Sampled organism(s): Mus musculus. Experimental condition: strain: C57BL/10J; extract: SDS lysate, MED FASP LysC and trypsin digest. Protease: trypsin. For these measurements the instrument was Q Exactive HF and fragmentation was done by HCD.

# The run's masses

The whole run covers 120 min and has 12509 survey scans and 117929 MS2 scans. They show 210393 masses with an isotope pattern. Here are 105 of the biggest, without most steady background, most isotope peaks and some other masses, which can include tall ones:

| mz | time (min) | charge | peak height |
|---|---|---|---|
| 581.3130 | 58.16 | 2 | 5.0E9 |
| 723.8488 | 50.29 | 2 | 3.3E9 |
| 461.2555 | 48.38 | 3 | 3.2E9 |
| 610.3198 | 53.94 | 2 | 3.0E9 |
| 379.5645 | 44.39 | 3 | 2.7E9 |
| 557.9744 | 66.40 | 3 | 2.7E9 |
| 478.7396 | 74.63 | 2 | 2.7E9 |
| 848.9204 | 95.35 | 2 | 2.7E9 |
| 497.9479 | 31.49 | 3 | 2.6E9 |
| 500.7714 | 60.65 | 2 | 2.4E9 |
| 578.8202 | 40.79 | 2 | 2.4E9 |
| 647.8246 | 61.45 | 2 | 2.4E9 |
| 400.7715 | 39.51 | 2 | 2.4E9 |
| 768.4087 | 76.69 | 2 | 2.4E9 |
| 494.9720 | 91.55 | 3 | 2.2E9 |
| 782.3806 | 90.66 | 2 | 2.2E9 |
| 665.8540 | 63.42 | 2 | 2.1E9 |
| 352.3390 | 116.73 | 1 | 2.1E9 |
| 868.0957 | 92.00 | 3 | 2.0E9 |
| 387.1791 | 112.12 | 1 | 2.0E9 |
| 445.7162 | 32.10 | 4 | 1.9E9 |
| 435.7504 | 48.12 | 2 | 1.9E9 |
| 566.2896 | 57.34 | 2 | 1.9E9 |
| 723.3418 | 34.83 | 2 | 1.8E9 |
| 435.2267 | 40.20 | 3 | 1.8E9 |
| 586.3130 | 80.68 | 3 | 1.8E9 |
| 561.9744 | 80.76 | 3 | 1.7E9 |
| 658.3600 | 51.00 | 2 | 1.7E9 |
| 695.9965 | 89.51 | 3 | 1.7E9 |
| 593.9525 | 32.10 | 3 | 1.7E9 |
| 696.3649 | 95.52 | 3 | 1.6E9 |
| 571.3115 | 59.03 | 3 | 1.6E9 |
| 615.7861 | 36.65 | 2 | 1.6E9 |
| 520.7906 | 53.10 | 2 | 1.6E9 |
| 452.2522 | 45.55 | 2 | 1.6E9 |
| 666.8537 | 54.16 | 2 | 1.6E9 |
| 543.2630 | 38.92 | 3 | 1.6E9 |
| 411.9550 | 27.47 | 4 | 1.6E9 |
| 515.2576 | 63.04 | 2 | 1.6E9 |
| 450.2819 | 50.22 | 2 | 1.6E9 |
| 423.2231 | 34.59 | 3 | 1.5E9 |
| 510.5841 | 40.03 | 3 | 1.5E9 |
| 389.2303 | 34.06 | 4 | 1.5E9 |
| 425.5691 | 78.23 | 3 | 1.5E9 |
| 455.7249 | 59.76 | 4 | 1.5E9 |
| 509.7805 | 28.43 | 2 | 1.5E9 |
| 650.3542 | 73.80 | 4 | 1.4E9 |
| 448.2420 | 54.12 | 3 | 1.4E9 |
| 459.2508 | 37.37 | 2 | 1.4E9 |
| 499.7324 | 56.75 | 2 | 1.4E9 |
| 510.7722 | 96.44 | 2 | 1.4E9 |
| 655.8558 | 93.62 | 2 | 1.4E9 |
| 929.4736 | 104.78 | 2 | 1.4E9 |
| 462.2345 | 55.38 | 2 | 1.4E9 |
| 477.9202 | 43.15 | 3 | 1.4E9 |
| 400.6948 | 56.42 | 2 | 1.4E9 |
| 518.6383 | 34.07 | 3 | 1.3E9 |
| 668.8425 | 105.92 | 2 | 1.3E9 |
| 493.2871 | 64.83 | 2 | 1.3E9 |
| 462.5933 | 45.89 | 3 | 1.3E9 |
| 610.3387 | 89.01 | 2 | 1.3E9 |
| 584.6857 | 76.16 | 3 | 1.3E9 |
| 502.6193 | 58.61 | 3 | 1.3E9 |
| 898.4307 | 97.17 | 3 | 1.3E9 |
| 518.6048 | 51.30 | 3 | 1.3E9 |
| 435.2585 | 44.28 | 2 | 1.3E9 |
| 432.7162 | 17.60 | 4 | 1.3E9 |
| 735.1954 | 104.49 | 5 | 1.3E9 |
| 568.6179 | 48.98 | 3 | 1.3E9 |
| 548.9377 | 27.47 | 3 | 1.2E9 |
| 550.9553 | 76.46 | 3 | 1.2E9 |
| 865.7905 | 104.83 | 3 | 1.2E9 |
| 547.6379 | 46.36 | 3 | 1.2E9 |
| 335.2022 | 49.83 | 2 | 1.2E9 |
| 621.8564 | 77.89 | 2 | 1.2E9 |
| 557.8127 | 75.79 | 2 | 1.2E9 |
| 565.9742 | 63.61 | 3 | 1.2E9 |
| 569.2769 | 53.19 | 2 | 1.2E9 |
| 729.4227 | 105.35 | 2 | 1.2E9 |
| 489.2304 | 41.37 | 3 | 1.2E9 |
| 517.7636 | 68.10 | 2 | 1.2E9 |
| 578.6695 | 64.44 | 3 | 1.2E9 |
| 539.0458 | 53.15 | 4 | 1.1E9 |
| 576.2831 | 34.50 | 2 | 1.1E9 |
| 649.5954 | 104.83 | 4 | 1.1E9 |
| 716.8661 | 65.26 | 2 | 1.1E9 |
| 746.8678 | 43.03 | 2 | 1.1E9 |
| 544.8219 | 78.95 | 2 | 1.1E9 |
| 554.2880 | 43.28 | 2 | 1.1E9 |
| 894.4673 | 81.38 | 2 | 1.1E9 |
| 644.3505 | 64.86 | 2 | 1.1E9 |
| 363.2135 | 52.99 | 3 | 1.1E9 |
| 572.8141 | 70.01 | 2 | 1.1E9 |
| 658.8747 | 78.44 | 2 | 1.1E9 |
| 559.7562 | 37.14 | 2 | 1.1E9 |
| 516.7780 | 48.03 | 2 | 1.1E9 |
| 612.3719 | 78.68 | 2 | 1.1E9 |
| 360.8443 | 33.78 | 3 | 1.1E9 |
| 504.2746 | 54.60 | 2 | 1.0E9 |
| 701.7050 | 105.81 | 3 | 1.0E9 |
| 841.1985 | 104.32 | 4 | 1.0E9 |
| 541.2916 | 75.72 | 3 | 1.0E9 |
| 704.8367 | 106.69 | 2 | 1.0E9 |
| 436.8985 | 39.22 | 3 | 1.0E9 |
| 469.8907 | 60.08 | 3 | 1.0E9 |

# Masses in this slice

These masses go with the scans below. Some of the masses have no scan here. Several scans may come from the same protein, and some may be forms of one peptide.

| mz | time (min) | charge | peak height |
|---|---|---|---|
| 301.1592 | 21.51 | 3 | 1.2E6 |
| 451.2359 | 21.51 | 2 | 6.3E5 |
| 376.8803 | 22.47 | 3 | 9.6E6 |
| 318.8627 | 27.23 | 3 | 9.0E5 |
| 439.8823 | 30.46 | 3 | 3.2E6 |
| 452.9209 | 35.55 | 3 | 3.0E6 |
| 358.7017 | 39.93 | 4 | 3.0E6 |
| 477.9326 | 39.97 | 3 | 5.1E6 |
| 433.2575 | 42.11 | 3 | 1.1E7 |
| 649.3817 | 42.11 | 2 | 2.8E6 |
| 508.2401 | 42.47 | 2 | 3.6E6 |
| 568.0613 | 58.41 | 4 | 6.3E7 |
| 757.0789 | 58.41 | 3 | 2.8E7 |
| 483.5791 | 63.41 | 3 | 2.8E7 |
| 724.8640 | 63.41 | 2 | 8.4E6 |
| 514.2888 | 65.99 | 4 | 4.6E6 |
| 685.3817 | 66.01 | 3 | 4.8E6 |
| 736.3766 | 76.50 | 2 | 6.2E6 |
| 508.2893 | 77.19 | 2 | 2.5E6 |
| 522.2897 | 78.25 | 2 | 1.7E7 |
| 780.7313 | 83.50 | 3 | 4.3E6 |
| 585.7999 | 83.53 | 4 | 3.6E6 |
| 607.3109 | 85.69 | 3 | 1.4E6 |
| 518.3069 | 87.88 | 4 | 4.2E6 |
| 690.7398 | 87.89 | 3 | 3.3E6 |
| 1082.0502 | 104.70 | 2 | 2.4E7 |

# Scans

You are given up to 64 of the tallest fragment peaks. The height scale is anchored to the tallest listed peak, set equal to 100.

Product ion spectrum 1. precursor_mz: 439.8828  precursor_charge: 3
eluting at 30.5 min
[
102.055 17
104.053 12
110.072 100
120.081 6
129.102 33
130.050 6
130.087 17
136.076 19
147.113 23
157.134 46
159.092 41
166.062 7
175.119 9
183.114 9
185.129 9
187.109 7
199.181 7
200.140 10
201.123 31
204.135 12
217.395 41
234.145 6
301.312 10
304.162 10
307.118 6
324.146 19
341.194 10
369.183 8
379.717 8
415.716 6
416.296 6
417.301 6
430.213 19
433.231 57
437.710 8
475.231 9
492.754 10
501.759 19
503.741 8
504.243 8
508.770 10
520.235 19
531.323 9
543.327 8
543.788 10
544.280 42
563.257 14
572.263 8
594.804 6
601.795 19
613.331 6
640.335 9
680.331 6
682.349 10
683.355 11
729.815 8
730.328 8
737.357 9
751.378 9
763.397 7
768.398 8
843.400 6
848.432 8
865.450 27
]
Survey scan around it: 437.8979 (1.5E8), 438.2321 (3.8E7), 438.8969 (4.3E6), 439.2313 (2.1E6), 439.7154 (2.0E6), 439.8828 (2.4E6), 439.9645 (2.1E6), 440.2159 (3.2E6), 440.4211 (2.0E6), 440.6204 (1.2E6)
Peptide candidates:
1. (ac)-SWHPQYRSSK (confidence 99%)
Source protein: Coronin-2A (Coro2a, Q8C0P5)
Annotation: 102.055 [a1]; 110.072 [Imm-H]; 129.102 [y1-H2O]; 130.050 [b1]; 130.087 [y1-NH3]; 136.076 [Imm-Y]; 147.113 [y1]; 159.092 [Imm-W]; 234.145 [y2]; 433.231 [y7++]; 492.754 [y8-H2O++]; 501.759 [y8++]; 594.804 [y9++]; 640.335 [y5]; 751.378 [y6-NH3]; 768.398 [y6]; 848.432 [y7-NH3]; 865.450 [y7]
Likely also present: ALLNNSHYYHMAHGK, 4+, precursor 439.71. Ions: 185.129 [b2]; 204.135 [y2]; 341.194 [y3]; 613.331 [b6]; 680.331 [y6]; 843.400 [y7]

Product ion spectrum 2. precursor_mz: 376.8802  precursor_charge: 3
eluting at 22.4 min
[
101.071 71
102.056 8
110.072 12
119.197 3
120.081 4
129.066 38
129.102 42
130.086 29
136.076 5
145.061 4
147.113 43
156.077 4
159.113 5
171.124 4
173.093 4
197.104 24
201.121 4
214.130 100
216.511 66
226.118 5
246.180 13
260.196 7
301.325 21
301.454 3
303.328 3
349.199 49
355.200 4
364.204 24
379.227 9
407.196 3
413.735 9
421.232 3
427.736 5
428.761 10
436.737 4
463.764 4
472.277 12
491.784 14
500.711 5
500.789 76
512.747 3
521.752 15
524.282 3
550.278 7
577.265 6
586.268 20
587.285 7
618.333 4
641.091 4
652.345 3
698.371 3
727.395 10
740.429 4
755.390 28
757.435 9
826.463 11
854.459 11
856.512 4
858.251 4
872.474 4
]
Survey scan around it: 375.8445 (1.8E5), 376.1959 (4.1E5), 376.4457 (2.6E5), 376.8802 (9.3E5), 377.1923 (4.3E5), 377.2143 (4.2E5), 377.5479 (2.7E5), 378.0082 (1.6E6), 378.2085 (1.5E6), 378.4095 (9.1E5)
Peptide candidates:
1. GAGSVFRAHVK (confidence 99%)
Source protein: Large ribosomal subunit protein uL2 (Rpl8, P62918)
Annotation: 101.071 [a2]; 110.072 [Imm-H]; 120.081 [Imm-F]; 129.066 [b2]; 129.102 [y1-H2O]; 130.086 [y1-NH3]; 147.113 [y1]; 246.180 [y2]; 379.227 [y6++]; 428.761 [y7++]; 463.764 [y8-NH3++]; 472.277 [y8++]; 491.784 [y9-H2O++]; 500.789 [y9++]; 740.429 [y6-NH3]; 757.435 [y6]; 856.512 [y7]

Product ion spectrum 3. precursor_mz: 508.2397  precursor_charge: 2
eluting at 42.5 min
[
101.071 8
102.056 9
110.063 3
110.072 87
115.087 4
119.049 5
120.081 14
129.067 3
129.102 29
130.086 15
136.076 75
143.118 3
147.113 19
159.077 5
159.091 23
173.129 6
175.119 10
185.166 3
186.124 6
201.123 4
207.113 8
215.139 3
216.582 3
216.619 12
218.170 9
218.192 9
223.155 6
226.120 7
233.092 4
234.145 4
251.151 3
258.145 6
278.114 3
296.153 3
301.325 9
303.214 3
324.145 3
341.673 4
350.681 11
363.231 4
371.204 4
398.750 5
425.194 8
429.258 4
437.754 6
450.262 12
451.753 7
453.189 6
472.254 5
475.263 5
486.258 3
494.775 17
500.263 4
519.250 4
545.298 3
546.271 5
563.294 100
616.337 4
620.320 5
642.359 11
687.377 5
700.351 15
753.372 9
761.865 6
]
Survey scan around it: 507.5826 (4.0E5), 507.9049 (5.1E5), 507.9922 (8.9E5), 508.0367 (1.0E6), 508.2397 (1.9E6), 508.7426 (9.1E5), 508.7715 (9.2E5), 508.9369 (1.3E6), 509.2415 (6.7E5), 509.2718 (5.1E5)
Peptide candidates: not identified

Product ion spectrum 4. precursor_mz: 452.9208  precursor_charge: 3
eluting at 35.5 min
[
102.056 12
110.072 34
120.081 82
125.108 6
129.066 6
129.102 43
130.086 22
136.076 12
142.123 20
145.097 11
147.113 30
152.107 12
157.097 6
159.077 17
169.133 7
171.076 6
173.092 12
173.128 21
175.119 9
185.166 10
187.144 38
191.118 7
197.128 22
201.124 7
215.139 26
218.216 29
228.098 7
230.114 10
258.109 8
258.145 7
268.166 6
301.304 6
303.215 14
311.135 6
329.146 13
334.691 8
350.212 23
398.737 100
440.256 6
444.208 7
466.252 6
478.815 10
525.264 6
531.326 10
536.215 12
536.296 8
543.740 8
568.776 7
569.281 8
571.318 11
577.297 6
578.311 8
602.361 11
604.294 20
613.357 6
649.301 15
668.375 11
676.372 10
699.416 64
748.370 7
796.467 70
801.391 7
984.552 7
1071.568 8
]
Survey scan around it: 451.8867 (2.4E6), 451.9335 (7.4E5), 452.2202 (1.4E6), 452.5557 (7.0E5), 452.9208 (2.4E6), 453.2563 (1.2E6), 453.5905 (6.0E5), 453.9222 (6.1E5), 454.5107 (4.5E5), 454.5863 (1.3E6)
Peptide candidates:
1. LTASSTPPALDRK (confidence 99%)
Source protein: Exportin-4 (Xpo4, Q9ESJ0)
Annotation: 129.102 [y1-H2O]; 130.086 [y1-NH3]; 145.097 [int TA-CO]; 147.113 [y1]; 159.077 [int AS]; 173.092 [int TA]; 187.144 [a2]; 197.128 [b2-H2O]; 215.139 [b2]; 268.166 [b3-H2O]; 303.215 [y2]; 350.212 [y6++]; 398.737 [y7++]; 440.256 [y8-H2O++]; 531.326 [y4]; 536.296 [y10++]; 602.361 [y5]; 699.416 [y6]; 796.467 [y7]; 984.552 [y9]

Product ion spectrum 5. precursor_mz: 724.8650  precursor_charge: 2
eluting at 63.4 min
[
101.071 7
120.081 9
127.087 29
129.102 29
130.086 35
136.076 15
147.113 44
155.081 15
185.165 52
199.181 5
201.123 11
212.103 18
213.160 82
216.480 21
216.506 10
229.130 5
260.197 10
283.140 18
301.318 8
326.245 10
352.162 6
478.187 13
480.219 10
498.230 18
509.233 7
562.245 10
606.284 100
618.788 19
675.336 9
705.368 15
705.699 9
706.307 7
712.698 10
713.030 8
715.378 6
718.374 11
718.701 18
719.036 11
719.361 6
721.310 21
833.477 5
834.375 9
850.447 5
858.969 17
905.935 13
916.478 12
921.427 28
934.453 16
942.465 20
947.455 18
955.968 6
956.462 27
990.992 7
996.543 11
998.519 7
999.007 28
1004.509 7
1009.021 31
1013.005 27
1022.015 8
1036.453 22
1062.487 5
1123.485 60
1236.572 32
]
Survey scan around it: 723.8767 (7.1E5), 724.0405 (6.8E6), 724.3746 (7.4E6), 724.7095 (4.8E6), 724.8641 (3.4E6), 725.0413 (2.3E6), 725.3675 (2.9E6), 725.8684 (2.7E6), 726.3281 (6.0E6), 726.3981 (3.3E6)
Peptide candidates:
1. VLISDSLDPCCRK (confidence 99%)
Source protein: D-3-phosphoglycerate dehydrogenase (Phgdh, Q61753)
Annotation: 129.102 [y1-H2O]; 130.086 [y1-NH3]; 147.113 [y1]; 185.165 [a2]; 201.123 [int IS]; 213.160 [b2]; 326.245 [b3]; 509.233 [y4]; 562.245 [y10++]; 606.284 [y5]; 618.788 [y11++]; 675.336 [y12++]; 721.310 [y6]; 921.427 [y8]; 1036.453 [y9]; 1123.485 [y10]; 1236.572 [y11]

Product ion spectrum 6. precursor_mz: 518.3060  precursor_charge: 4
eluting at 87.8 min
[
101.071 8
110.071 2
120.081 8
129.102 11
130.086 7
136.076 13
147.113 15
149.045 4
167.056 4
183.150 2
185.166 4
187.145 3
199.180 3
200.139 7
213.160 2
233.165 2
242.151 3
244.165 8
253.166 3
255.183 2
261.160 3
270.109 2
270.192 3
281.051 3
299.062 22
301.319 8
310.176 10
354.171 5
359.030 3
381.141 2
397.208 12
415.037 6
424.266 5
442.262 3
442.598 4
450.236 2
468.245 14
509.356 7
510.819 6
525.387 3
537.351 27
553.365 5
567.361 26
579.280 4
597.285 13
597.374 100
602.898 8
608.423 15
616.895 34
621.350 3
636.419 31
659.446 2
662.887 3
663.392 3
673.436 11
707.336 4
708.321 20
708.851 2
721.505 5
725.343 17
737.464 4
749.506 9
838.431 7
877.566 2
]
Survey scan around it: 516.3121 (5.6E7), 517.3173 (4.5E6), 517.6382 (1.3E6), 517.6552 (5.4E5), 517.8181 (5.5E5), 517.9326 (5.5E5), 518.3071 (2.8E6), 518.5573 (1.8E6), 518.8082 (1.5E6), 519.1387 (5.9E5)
Peptide candidates:
1. IRIVDPRLGIVLQEASYK (confidence 99%)
Source protein: Coronin-2A (Coro2a, Q8C0P5)
Annotation: 101.071 [Imm-Q]; 129.102 [y1-H2O]; 130.086 [y1-NH3]; 136.076 [Imm-Y]; 147.113 [y1]; 185.166 [int IV-CO]; 213.160 [int IV]; 233.165 [b4-NH3++]; 242.151 [int LQ]; 253.166 [b2-NH3]; 270.192 [b2]; 310.176 [y2]; 354.171 [y6-H2O++]; 397.208 [y3]; 424.266 [int PRLG]; 450.236 [y4-H2O]; 468.245 [y4]; 510.819 [b9++]; 537.351 [int PRLGI]; 567.361 [b10++]; 579.280 [y5-H2O]; 597.285 [y5]; 597.374 [b5]; 616.895 [b11++]; 636.419 [int PRLGIV]; 673.436 [b12++]; 707.336 [y6-H2O]; 708.321 [y6-NH3]; 725.343 [y6]; 737.464 [b13++]; 838.431 [y7]

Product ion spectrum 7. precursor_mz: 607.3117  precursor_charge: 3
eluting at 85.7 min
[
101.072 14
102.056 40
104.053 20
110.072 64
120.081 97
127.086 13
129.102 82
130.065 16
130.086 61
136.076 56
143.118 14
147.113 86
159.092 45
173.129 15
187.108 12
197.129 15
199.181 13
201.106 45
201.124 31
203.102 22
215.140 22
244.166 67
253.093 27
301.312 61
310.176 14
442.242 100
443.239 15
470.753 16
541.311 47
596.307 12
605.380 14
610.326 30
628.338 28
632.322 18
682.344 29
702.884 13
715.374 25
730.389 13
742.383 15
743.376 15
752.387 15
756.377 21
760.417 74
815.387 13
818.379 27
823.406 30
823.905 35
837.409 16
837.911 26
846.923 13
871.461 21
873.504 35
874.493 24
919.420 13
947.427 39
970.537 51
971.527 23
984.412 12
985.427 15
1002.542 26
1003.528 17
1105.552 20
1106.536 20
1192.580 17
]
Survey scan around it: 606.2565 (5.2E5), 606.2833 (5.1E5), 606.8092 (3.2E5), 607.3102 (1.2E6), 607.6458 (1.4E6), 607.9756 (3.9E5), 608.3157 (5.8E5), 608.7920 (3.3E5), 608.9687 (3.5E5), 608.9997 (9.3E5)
Peptide candidates:
1. RGLDVSSCEIFRFYK (confidence 99%)
Source protein: Coronin-2A (Coro2a, Q8C0P5)
Annotation: 102.056 [Imm-E]; 120.081 [Imm-F]; 129.102 [y1-H2O]; 130.086 [y1-NH3]; 136.076 [Imm-Y]; 147.113 [y1]; 187.108 [int VS]; 310.176 [y2]; 442.242 [b4]; 541.311 [b5]; 610.326 [b6-H2O]; 628.338 [b6]; 682.344 [b12++]; 715.374 [b7]; 760.417 [y5]; 818.379 [b8]; 823.406 [y14-H2O++]; 823.905 [y14-NH3++]; 837.409 [b14++]; 837.911 [b14++ M+1]; 873.504 [y6]; 947.427 [b9]; 1002.542 [y7]; 1105.552 [y8]; 1192.580 [y9]

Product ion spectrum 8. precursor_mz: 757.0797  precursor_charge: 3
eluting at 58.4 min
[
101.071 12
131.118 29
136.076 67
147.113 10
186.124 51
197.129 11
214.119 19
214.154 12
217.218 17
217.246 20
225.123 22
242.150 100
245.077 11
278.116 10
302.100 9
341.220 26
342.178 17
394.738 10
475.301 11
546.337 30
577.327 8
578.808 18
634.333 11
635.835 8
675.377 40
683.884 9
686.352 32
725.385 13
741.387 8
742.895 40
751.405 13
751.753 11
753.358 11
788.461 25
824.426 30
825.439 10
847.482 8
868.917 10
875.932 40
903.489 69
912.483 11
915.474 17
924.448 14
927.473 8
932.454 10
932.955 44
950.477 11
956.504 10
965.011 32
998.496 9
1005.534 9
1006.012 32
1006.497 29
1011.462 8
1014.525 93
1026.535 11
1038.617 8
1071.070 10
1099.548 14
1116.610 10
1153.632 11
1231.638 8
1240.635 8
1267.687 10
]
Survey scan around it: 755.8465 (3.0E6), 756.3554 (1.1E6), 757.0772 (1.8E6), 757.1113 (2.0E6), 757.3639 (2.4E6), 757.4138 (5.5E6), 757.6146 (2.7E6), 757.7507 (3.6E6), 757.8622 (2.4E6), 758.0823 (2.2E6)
Peptide candidates:
1. LQVVGRAGTGVDNVDLEAATRK (confidence 99%)
Source protein: D-3-phosphoglycerate dehydrogenase (Phgdh, Q61753)
Annotation: 101.071 [Imm-Q]; 147.113 [y1]; 186.124 [int NV-CO]; 214.119 [int NV]; 214.154 [a2]; 225.123 [b2-NH3]; 242.150 [b2]; 341.220 [b3]; 394.738 [y7++]; 475.301 [y4]; 546.337 [y5]; 577.327 [b12++]; 634.333 [b13++]; 675.377 [y6]; 683.884 [b14++]; 741.387 [b15++]; 751.405 [p-NH3+++]; 788.461 [y7]; 903.489 [y8]; 915.474 [y18++]; 956.504 [y19-NH3++]; 965.011 [y19++]; 1005.534 [y20-H2O++]; 1006.012 [y20-NH3++]; 1014.525 [y20++]; 1038.617 [b11]; 1116.610 [y10]; 1153.632 [b12]; 1231.638 [y11]; 1267.687 [b13]

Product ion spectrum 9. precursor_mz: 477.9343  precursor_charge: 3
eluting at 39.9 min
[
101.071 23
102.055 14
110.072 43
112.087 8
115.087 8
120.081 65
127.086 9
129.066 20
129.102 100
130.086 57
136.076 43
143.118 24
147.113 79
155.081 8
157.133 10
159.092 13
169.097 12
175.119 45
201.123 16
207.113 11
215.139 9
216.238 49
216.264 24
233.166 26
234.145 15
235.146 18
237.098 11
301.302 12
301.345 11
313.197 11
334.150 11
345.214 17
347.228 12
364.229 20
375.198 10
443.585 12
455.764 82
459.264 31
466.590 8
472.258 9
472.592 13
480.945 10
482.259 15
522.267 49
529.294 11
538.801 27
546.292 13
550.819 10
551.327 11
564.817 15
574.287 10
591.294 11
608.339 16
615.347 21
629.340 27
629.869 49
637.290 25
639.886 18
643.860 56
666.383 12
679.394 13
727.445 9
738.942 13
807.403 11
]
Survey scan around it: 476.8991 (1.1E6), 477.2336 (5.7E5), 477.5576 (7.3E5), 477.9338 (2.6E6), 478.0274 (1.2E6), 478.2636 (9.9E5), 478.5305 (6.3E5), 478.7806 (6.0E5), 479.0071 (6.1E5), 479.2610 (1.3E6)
Peptide candidates:
1. GAARLRAVDFAER (confidence 99%)
Source protein: Large ribosomal subunit protein uL2 (Rpl8, P62918)
Annotation: 101.071 [a2]; 102.055 [Imm-E]; 112.087 [Imm-R-NH3]; 120.081 [Imm-F]; 129.066 [b2]; 175.119 [y1]; 235.146 [b5++]; 313.197 [b6++]; 375.198 [y3]; 455.764 [b9++]; 472.258 [p-NH3+++]; 472.592 [p-NH3+++ M+1]; 482.259 [y8++]; 522.267 [y4]; 529.294 [b10++]; 538.801 [y9++]; 564.817 [b11++]; 608.339 [y10-NH3++]; 629.340 [b12++]; 637.290 [y5]; 643.860 [y11-NH3++]; 679.394 [b7-NH3]; 807.403 [y7]

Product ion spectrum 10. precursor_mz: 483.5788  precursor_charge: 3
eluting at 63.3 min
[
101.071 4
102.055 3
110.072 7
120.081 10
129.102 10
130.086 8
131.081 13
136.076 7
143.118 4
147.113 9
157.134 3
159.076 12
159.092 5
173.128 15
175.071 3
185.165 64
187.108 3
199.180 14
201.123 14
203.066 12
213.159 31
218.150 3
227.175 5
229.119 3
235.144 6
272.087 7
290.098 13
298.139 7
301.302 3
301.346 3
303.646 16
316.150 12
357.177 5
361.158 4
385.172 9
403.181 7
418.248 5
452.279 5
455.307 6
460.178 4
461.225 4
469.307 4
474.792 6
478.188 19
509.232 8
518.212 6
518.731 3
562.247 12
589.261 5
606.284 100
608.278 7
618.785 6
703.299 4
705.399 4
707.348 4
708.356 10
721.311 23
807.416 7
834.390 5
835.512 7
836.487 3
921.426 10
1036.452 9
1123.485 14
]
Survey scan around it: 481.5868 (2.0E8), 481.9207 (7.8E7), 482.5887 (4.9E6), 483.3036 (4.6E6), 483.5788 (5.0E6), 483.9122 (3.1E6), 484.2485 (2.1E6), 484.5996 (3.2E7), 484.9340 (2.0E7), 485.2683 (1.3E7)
Same neutral mass as scan 5, at another charge and at about the same time. Recurring here: that scan's y4, y5, y6, y8, y9, y10, y10++ and y11++.
Peptide candidates:
1. VLISDSLDPCCRK (confidence 99%)
Source protein: D-3-phosphoglycerate dehydrogenase (Phgdh, Q61753)
Annotation: 129.102 [y1-H2O]; 130.086 [y1-NH3]; 147.113 [y1]; 173.128 [int IS-CO]; 175.071 [int SD-CO]; 185.165 [a2]; 199.180 [int LI-CO]; 201.123 [int IS]; 203.066 [int SD]; 213.159 [b2]; 227.175 [int LI]; 229.119 [int LD]; 272.087 [int SDS-H2O]; 290.098 [int SDS]; 298.139 [int ISD-H2O]; 303.646 [y5++]; 316.150 [int ISD]; 361.158 [y6++]; 403.181 [int ISDS]; 460.178 [int PCCR]; 509.232 [y4]; 518.731 [y9++]; 562.247 [y10++]; 589.261 [y5-NH3]; 606.284 [y5]; 618.785 [y11++]; 703.299 [y6-H2O]; 721.311 [y6]; 834.390 [y7]; 921.426 [y8]; 1036.452 [y9]; 1123.485 [y10]

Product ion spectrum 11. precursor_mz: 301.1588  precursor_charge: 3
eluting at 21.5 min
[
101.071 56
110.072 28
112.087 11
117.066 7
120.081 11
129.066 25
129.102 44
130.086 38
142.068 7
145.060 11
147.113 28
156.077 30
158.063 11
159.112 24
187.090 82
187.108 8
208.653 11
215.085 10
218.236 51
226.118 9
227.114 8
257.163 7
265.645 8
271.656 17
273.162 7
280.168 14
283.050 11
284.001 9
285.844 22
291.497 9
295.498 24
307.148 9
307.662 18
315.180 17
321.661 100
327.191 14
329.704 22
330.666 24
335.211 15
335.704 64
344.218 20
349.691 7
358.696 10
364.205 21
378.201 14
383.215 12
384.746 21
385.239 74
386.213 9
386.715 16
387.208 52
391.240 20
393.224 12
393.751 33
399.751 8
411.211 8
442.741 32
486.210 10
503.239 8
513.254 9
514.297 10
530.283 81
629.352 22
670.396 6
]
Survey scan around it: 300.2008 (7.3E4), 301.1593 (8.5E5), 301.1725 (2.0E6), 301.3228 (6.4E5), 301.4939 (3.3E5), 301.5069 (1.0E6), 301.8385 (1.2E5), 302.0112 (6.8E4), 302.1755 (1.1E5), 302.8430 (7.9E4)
Compared with scan 2, the neutral mass is about 227.16 Da lighter. The peaks in common include that scan's b2. Moved by the same mass, divided by the ion's charge: scan 2's y6 to 530.283 (y4 here), y6++ to 265.645 (y4++ here), y7 to 629.352 (y5 here), y7++ to 315.180 (y5++ here), y8++ to 358.696 (y6++ here).
Peptide candidates:
1. GAGSVFRAH (confidence 99%)
Source protein: Large ribosomal subunit protein uL2 (Rpl8, P62918)
Annotation: 101.071 [a2]; 110.072 [Imm-H]; 112.087 [Imm-R-NH3]; 120.081 [Imm-F]; 129.066 [b2]; 156.077 [y1]; 227.114 [y2]; 265.645 [y4++]; 315.180 [y5++]; 349.691 [y6-H2O++]; 358.696 [y6++]; 378.201 [y7-H2O++]; 383.215 [y3]; 387.208 [y7++]; 513.254 [y4-NH3]; 530.283 [y4]; 629.352 [y5]

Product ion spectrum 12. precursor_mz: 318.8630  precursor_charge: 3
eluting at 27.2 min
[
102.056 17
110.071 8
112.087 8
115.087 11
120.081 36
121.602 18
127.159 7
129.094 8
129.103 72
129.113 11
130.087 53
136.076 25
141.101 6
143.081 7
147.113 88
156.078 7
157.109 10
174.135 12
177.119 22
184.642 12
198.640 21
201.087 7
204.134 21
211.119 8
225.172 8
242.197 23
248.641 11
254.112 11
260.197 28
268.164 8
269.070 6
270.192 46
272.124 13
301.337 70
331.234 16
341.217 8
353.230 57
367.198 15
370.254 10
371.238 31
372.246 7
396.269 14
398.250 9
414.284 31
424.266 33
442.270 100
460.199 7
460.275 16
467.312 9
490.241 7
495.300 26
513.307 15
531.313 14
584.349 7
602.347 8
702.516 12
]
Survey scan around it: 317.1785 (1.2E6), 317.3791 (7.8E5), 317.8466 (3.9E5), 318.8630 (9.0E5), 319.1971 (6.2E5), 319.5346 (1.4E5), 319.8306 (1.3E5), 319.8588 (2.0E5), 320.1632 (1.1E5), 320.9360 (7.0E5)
Peptide candidates: no peptide assigned

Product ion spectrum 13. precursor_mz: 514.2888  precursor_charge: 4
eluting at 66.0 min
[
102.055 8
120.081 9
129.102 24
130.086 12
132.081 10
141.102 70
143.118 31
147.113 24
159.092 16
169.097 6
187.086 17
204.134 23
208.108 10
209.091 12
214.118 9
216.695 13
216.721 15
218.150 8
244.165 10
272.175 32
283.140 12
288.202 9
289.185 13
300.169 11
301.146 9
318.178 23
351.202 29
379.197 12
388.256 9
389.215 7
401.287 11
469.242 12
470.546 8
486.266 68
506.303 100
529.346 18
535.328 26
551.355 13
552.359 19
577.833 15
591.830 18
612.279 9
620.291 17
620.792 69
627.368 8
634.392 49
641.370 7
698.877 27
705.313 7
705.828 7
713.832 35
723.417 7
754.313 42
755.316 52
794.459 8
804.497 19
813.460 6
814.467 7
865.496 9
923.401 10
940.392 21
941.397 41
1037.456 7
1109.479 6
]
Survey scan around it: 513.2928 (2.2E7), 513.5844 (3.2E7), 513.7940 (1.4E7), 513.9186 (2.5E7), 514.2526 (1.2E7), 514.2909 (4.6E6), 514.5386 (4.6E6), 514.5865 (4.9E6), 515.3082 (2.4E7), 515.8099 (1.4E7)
Peptide candidates:
1. GVRVVNCARGGIVDEGALLR (confidence 90%)
Source protein: D-3-phosphoglycerate dehydrogenase (Phgdh, Q61753)
Annotation: 102.055 [Imm-E]; 129.102 [a2]; 288.202 [y2]; 401.287 [y3]; 529.346 [y5]; 591.830 [b12++]; 641.370 [b13++]; 698.877 [b14++]

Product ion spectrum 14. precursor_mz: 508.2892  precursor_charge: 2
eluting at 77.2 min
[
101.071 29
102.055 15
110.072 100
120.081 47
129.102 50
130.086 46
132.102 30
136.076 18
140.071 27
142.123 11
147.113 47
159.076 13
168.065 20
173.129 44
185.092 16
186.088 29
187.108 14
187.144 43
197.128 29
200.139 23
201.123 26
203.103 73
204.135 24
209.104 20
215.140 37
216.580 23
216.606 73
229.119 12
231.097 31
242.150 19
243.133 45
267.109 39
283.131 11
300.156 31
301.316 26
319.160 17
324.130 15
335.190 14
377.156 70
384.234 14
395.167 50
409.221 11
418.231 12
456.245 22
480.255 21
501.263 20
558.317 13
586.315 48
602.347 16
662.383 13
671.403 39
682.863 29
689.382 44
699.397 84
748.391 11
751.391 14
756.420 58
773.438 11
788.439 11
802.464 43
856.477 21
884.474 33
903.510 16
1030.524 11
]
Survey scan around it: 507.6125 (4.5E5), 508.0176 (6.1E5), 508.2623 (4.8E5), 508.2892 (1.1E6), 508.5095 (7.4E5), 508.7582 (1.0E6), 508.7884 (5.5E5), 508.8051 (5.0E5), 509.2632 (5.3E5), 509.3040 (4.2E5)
Peptide candidates:
1. NLRMALGQL (confidence 99%)
Source protein: Coronin-2A (Coro2a, Q8C0P5)
Annotation: 101.071 [Imm-Q]; 132.102 [y1]; 200.139 [a2]; 242.150 [y2-H2O]; 243.133 [y2-NH3]; 300.156 [y3-NH3]; 384.234 [b3]; 558.317 [a5]; 586.315 [b5]; 671.403 [a6]; 699.397 [b6]; 756.420 [b7]; 788.439 [y7]; 856.477 [a8]; 884.474 [b8]
Likely also present: LTLSALVDGK, 2+, precursor 508.80. Ions: 147.113 [y1]; 204.135 [y2]; 215.140 [b2]; 319.160 [y3]; 418.231 [y4]; 602.347 [y6]; 689.382 [y7]; 802.464 [y8]; 903.510 [y9]

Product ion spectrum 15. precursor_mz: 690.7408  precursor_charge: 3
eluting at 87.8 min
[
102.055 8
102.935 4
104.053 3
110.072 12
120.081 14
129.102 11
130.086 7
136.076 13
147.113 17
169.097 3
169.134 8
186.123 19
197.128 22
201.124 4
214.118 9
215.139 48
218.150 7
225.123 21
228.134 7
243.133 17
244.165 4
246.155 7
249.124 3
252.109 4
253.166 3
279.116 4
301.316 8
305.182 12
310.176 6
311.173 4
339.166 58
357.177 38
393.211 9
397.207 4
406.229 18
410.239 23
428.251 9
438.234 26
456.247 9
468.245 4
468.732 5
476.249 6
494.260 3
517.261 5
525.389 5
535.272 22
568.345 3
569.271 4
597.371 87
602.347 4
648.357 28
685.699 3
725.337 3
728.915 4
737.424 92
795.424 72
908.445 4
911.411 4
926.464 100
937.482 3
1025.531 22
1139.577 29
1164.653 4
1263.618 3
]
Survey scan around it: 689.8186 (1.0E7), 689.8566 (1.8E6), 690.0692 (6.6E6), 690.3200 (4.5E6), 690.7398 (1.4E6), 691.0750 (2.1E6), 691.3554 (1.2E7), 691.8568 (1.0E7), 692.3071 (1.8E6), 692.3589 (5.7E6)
The same neutral mass as scan 6, in a different charge state and at about the same time. Recurring here: that scan's b5, y1, y2, y3 and y4.
Peptide candidates:
1. IRIVDPRLGIVLQEASYK (confidence 90%)
Source protein: Coronin-2A (Coro2a, Q8C0P5)
Annotation: 102.055 [Imm-E]; 129.102 [y1-H2O]; 130.086 [y1-NH3]; 136.076 [Imm-Y]; 147.113 [y1]; 253.166 [b2-NH3]; 310.176 [y2]; 397.207 [y3]; 468.245 [y4]; 597.371 [b5]; 728.915 [y13-NH3++]; 737.424 [y13++]
Likely also present: ELNVMFIETSAK, 2+, precursor 691.36. Ions: 218.150 [y2]; 243.133 [b2]; 305.182 [y3]; 357.177 [b3]; 406.229 [y4]; 456.247 [b4]; 535.272 [y5]; 648.357 [y6]; 795.424 [y7]; 926.464 [y8]; 1025.531 [y9]; 1139.577 [y10]

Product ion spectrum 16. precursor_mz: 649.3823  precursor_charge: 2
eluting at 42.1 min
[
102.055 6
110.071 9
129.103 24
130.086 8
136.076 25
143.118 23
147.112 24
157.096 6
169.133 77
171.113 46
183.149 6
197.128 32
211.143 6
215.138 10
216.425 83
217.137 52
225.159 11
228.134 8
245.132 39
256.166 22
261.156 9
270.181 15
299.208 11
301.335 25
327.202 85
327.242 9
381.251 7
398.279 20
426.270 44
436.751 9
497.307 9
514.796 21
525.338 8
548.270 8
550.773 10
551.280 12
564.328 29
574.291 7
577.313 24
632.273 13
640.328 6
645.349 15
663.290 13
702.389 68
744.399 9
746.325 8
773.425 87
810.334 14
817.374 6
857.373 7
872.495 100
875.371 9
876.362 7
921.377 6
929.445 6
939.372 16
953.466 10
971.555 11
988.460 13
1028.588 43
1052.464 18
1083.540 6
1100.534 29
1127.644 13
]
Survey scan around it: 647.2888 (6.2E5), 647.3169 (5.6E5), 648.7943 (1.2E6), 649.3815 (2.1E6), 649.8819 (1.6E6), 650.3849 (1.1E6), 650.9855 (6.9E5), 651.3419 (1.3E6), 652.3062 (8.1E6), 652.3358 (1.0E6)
Peptide candidates:
1. AVVGVVAGGGRIDK (confidence 99%)
Source protein: Large ribosomal subunit protein uL2 (Rpl8, P62918)
Annotation: 129.103 [y1-H2O]; 130.086 [y1-NH3]; 143.118 [a2]; 147.112 [y1]; 157.096 [int VG]; 171.113 [b2]; 228.134 [int VAG]; 256.166 [int VVG]; 270.181 [b3]; 299.208 [a4]; 327.202 [b4]; 426.270 [b5]; 436.751 [y9++]; 514.796 [y11++]; 525.338 [b6]; 564.328 [y12++]; 702.389 [y7]; 773.425 [y8]; 872.495 [y9]; 971.555 [y10]; 1028.588 [y11]; 1127.644 [y12]

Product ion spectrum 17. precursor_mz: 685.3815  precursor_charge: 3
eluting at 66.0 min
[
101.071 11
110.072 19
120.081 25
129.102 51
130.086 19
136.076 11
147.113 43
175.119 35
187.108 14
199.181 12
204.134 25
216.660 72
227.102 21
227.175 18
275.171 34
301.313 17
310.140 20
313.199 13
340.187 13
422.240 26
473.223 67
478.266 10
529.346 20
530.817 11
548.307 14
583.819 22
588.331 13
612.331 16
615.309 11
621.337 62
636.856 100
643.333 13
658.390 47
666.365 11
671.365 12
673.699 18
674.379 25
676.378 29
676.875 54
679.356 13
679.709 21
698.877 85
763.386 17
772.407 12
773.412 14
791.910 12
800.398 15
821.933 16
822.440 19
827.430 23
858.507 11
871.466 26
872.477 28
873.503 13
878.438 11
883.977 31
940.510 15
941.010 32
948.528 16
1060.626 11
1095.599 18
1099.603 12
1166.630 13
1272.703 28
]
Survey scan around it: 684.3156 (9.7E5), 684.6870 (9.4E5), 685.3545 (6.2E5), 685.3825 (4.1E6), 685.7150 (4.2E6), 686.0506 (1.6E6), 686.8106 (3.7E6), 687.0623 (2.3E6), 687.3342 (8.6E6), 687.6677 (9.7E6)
Peptide candidates:
1. GVRVVNCARGGIVDEGALLR (confidence 99%)
Source protein: D-3-phosphoglycerate dehydrogenase (Phgdh, Q61753)
Annotation: 129.102 [a2]; 175.119 [y1]; 313.199 [b3]; 478.266 [b9++]; 529.346 [y5]; 658.390 [y6]; 679.709 [p-NH3+++]; 698.877 [b14++]; 763.386 [b15++]; 772.407 [y15++]; 773.412 [y7]; 791.910 [b16++]; 821.933 [y16++]; 822.440 [y16++ M+1]; 827.430 [b17++]; 871.466 [y17++]; 872.477 [y8]; 883.977 [b18++]; 940.510 [b19++]; 941.010 [y18-NH3++]; 1099.603 [y11]

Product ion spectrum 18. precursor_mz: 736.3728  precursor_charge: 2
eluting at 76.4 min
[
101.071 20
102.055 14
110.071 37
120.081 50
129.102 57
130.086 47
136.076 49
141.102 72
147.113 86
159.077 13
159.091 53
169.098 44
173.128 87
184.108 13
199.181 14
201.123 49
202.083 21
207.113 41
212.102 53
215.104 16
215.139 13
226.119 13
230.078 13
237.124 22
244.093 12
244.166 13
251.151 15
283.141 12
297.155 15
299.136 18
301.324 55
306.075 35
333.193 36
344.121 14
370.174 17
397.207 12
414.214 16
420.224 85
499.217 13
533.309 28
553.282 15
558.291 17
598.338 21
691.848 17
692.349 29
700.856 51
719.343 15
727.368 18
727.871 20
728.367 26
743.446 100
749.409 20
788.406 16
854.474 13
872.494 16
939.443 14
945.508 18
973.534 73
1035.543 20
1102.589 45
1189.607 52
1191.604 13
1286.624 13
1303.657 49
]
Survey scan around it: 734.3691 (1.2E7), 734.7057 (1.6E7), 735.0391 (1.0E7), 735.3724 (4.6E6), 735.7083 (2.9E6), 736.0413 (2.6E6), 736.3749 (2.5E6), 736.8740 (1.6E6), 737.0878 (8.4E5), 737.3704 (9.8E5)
Peptide candidates:
1. APNSETEPLLSWK (confidence 99%)
Source protein: Na(+)/dicarboxylate cotransporter 3 (Slc13a3, Q91Y63)
Annotation: 102.055 [Imm-E]; 129.102 [y1-H2O]; 130.086 [y1-NH3]; 141.102 [a2]; 147.113 [y1]; 159.091 [Imm-W]; 169.098 [b2]; 173.128 [int LS-CO]; 184.108 [int PN-CO]; 201.123 [int LS]; 202.083 [int NS]; 212.102 [int PN]; 283.141 [b3]; 299.136 [int PNS]; 333.193 [y2]; 370.174 [b4]; 420.224 [y3]; 499.217 [b5]; 533.309 [y4]; 691.848 [y12-H2O++]; 692.349 [y12-NH3++]; 700.856 [y12++]; 727.368 [p-H2O++]; 727.871 [p-NH3++]; 728.367 [p-NH3++ M+1]; 743.446 [y6]; 854.474 [y7-H2O]; 872.494 [y7]; 939.443 [b9]; 973.534 [y8]; 1102.589 [y9]; 1189.607 [y10]; 1286.624 [y11-NH3]; 1303.657 [y11]

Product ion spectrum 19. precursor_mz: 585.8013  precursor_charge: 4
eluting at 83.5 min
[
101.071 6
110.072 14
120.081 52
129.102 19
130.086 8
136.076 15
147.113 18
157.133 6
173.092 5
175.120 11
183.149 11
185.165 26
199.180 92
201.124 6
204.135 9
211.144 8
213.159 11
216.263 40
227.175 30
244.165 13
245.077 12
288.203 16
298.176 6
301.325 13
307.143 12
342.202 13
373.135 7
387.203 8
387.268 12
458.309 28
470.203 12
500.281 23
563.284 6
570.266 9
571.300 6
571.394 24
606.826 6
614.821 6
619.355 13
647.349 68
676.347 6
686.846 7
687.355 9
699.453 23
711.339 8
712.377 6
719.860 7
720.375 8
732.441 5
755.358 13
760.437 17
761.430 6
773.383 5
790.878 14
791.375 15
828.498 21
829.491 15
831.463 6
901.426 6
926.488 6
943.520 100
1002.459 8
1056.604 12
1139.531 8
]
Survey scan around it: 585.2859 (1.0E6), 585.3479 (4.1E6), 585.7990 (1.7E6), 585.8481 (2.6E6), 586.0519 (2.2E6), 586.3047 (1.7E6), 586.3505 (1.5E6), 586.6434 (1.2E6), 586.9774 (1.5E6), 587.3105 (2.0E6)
Peptide candidates:
1. RTELFIAAEGIHTGQFVYCGK (confidence 99%)
Source protein: Large ribosomal subunit protein uL2 (Rpl8, P62918)
Annotation: 101.071 [Imm-Q]; 110.072 [Imm-H]; 120.081 [Imm-F]; 129.102 [y1-H2O]; 130.086 [y1-NH3]; 136.076 [Imm-Y]; 147.113 [y1]; 204.135 [y2]; 307.143 [y3]; 387.203 [b3]; 470.203 [y4]; 500.281 [b4]; 570.266 [y10++]; 619.355 [a5]; 647.349 [b5]; 711.339 [y13-NH3++]; 720.375 [b13++]; 732.441 [a6]; 755.358 [y14++]; 760.437 [b6]; 790.878 [y15++]; 791.375 [y15++ M+1]; 831.463 [b7]; 901.426 [y8]; 1002.459 [y9]; 1139.531 [y10]
Likely also present: LLDEQLAVLR, 2+, precursor 585.35. Ions: 175.120 [y1]; 227.175 [b2]; 288.203 [y2]; 342.202 [b3]; 387.268 [y3]; 458.309 [y4]; 571.394 [y5]; 699.453 [y6]; 943.520 [y8]; 1056.604 [y9]

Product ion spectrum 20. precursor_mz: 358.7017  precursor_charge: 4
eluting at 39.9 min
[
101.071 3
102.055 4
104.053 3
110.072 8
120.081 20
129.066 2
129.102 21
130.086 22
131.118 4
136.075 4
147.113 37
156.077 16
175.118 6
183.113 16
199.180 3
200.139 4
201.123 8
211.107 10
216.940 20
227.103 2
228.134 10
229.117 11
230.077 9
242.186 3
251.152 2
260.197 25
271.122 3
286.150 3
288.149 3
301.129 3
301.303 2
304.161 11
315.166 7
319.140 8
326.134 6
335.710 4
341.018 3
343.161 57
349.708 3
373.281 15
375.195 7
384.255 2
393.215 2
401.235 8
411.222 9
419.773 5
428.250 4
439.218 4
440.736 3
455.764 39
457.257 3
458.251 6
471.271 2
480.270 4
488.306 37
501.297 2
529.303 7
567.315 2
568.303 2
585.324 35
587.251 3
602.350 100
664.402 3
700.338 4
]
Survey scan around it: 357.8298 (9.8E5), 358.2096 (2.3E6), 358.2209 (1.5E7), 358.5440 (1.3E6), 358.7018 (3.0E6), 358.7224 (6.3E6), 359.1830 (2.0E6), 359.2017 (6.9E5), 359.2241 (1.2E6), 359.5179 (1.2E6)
Same neutral mass as scan 9, in a different charge state and at about the same time. Shared peaks include scan 9's b2, b9++, b10++, y1 and y3.
Peptide candidates:
1. GAARLRAVDFAER (confidence 90%)
Source protein: Large ribosomal subunit protein uL2 (Rpl8, P62918)
Annotation: 101.071 [a2]; 102.055 [Imm-E]; 120.081 [Imm-F]; 129.066 [b2]; 175.118 [y1]; 286.150 [y2-H2O]; 304.161 [y2]; 375.195 [y3]; 455.764 [b9++]; 529.303 [b10++]

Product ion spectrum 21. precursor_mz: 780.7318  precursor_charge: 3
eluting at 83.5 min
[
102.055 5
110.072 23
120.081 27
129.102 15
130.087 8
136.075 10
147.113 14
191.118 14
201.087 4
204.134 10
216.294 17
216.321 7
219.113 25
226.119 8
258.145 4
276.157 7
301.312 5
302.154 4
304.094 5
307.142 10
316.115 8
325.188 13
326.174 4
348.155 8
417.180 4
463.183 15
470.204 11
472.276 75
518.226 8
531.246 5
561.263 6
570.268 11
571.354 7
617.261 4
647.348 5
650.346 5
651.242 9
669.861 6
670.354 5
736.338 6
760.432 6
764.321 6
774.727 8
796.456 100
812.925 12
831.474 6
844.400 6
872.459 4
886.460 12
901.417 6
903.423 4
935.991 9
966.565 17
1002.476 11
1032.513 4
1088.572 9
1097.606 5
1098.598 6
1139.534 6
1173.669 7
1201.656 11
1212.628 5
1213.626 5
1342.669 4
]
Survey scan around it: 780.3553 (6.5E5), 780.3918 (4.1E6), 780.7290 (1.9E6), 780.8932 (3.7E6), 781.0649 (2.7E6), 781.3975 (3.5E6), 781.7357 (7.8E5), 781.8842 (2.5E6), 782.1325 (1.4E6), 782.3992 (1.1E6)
Same neutral mass as scan 19, at another charge and at about the same time. Recurring here: that scan's y1, y2, y3, y4, y8, y9, y10 and y10++.
Peptide candidates:
1. RTELFIAAEGIHTGQFVYCGK (confidence 99%)
Source protein: Large ribosomal subunit protein uL2 (Rpl8, P62918)
Annotation: 102.055 [Imm-E]; 110.072 [Imm-H]; 120.081 [Imm-F]; 129.102 [y1-H2O]; 130.087 [y1-NH3]; 136.075 [Imm-Y]; 147.113 [y1]; 204.134 [y2]; 307.142 [y3]; 470.204 [y4]; 561.263 [y10-H2O++]; 570.268 [y10++]; 647.348 [b5]; 669.861 [b12++]; 760.432 [b6]; 774.727 [p-H2O+++]; 812.925 [b15++]; 831.474 [b7]; 844.400 [y7]; 886.460 [b16++]; 901.417 [y8]; 935.991 [b17++]; 1002.476 [y9]; 1088.572 [b10]; 1139.534 [y10]; 1201.656 [b11]

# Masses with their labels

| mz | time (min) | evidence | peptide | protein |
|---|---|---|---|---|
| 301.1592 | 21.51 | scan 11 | GAGSVFRAH | Rpl8 |
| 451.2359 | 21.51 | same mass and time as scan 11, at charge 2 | GAGSVFRAH | Rpl8 |
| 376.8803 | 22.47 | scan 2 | GAGSVFRAHVK | Rpl8 |
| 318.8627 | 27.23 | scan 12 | unknown | - |
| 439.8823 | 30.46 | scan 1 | (ac)-SWHPQYRSSK | Coro2a |
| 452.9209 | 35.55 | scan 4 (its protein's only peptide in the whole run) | LTASSTPPALDRK | Xpo4 (rests on one peptide) |
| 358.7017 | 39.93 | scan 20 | GAARLRAVDFAER | Rpl8 |
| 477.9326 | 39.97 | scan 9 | GAARLRAVDFAER | Rpl8 |
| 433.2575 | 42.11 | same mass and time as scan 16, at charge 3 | AVVGVVAGGGRIDK | Rpl8 |
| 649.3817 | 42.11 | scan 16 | AVVGVVAGGGRIDK | Rpl8 |
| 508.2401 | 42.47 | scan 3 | unknown | - |
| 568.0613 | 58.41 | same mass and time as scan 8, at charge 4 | LQVVGRAGTGVDNVDLEAATRK | Phgdh |
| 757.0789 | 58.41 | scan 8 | LQVVGRAGTGVDNVDLEAATRK | Phgdh |
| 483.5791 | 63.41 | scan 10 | VLISDSLDPCCRK | Phgdh |
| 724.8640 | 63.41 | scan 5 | VLISDSLDPCCRK | Phgdh |
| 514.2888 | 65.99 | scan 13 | GVRVVNCARGGIVDEGALLR | Phgdh |
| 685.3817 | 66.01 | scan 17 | GVRVVNCARGGIVDEGALLR | Phgdh |
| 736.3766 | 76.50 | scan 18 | APNSETEPLLSWK | Slc13a3 |
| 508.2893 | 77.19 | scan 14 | NLRMALGQL | Coro2a |
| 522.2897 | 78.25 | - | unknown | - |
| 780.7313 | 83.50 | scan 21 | RTELFIAAEGIHTGQFVYCGK | Rpl8 |
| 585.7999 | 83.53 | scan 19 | RTELFIAAEGIHTGQFVYCGK | Rpl8 |
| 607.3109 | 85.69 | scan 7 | RGLDVSSCEIFRFYK | Coro2a |
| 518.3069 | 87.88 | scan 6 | IRIVDPRLGIVLQEASYK | Coro2a |
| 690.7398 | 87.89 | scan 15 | IRIVDPRLGIVLQEASYK | Coro2a |
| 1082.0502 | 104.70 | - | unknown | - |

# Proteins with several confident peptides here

- Scans 1, 6, 7, 14 and 15: 4 peptides of Coronin-2A (Coro2a, Q8C0P5). These scans cover residues 2-11, 204-221, 328-342 and 516-524 of its 524 residues.
- Scans 2, 9, 11, 16, 19, 20 and 21: 5 peptides of Large ribosomal subunit protein uL2 (Rpl8, P62918). These scans cover residues 11-21, 25-37, 72-92 and 164-177 of its 257 residues.
- Scans 5, 8, 10, 13 and 17: 3 peptides of D-3-phosphoglycerate dehydrogenase (Phgdh, Q61753). These scans cover residues 9-21, 70-91 and 228-247 of its 533 residues.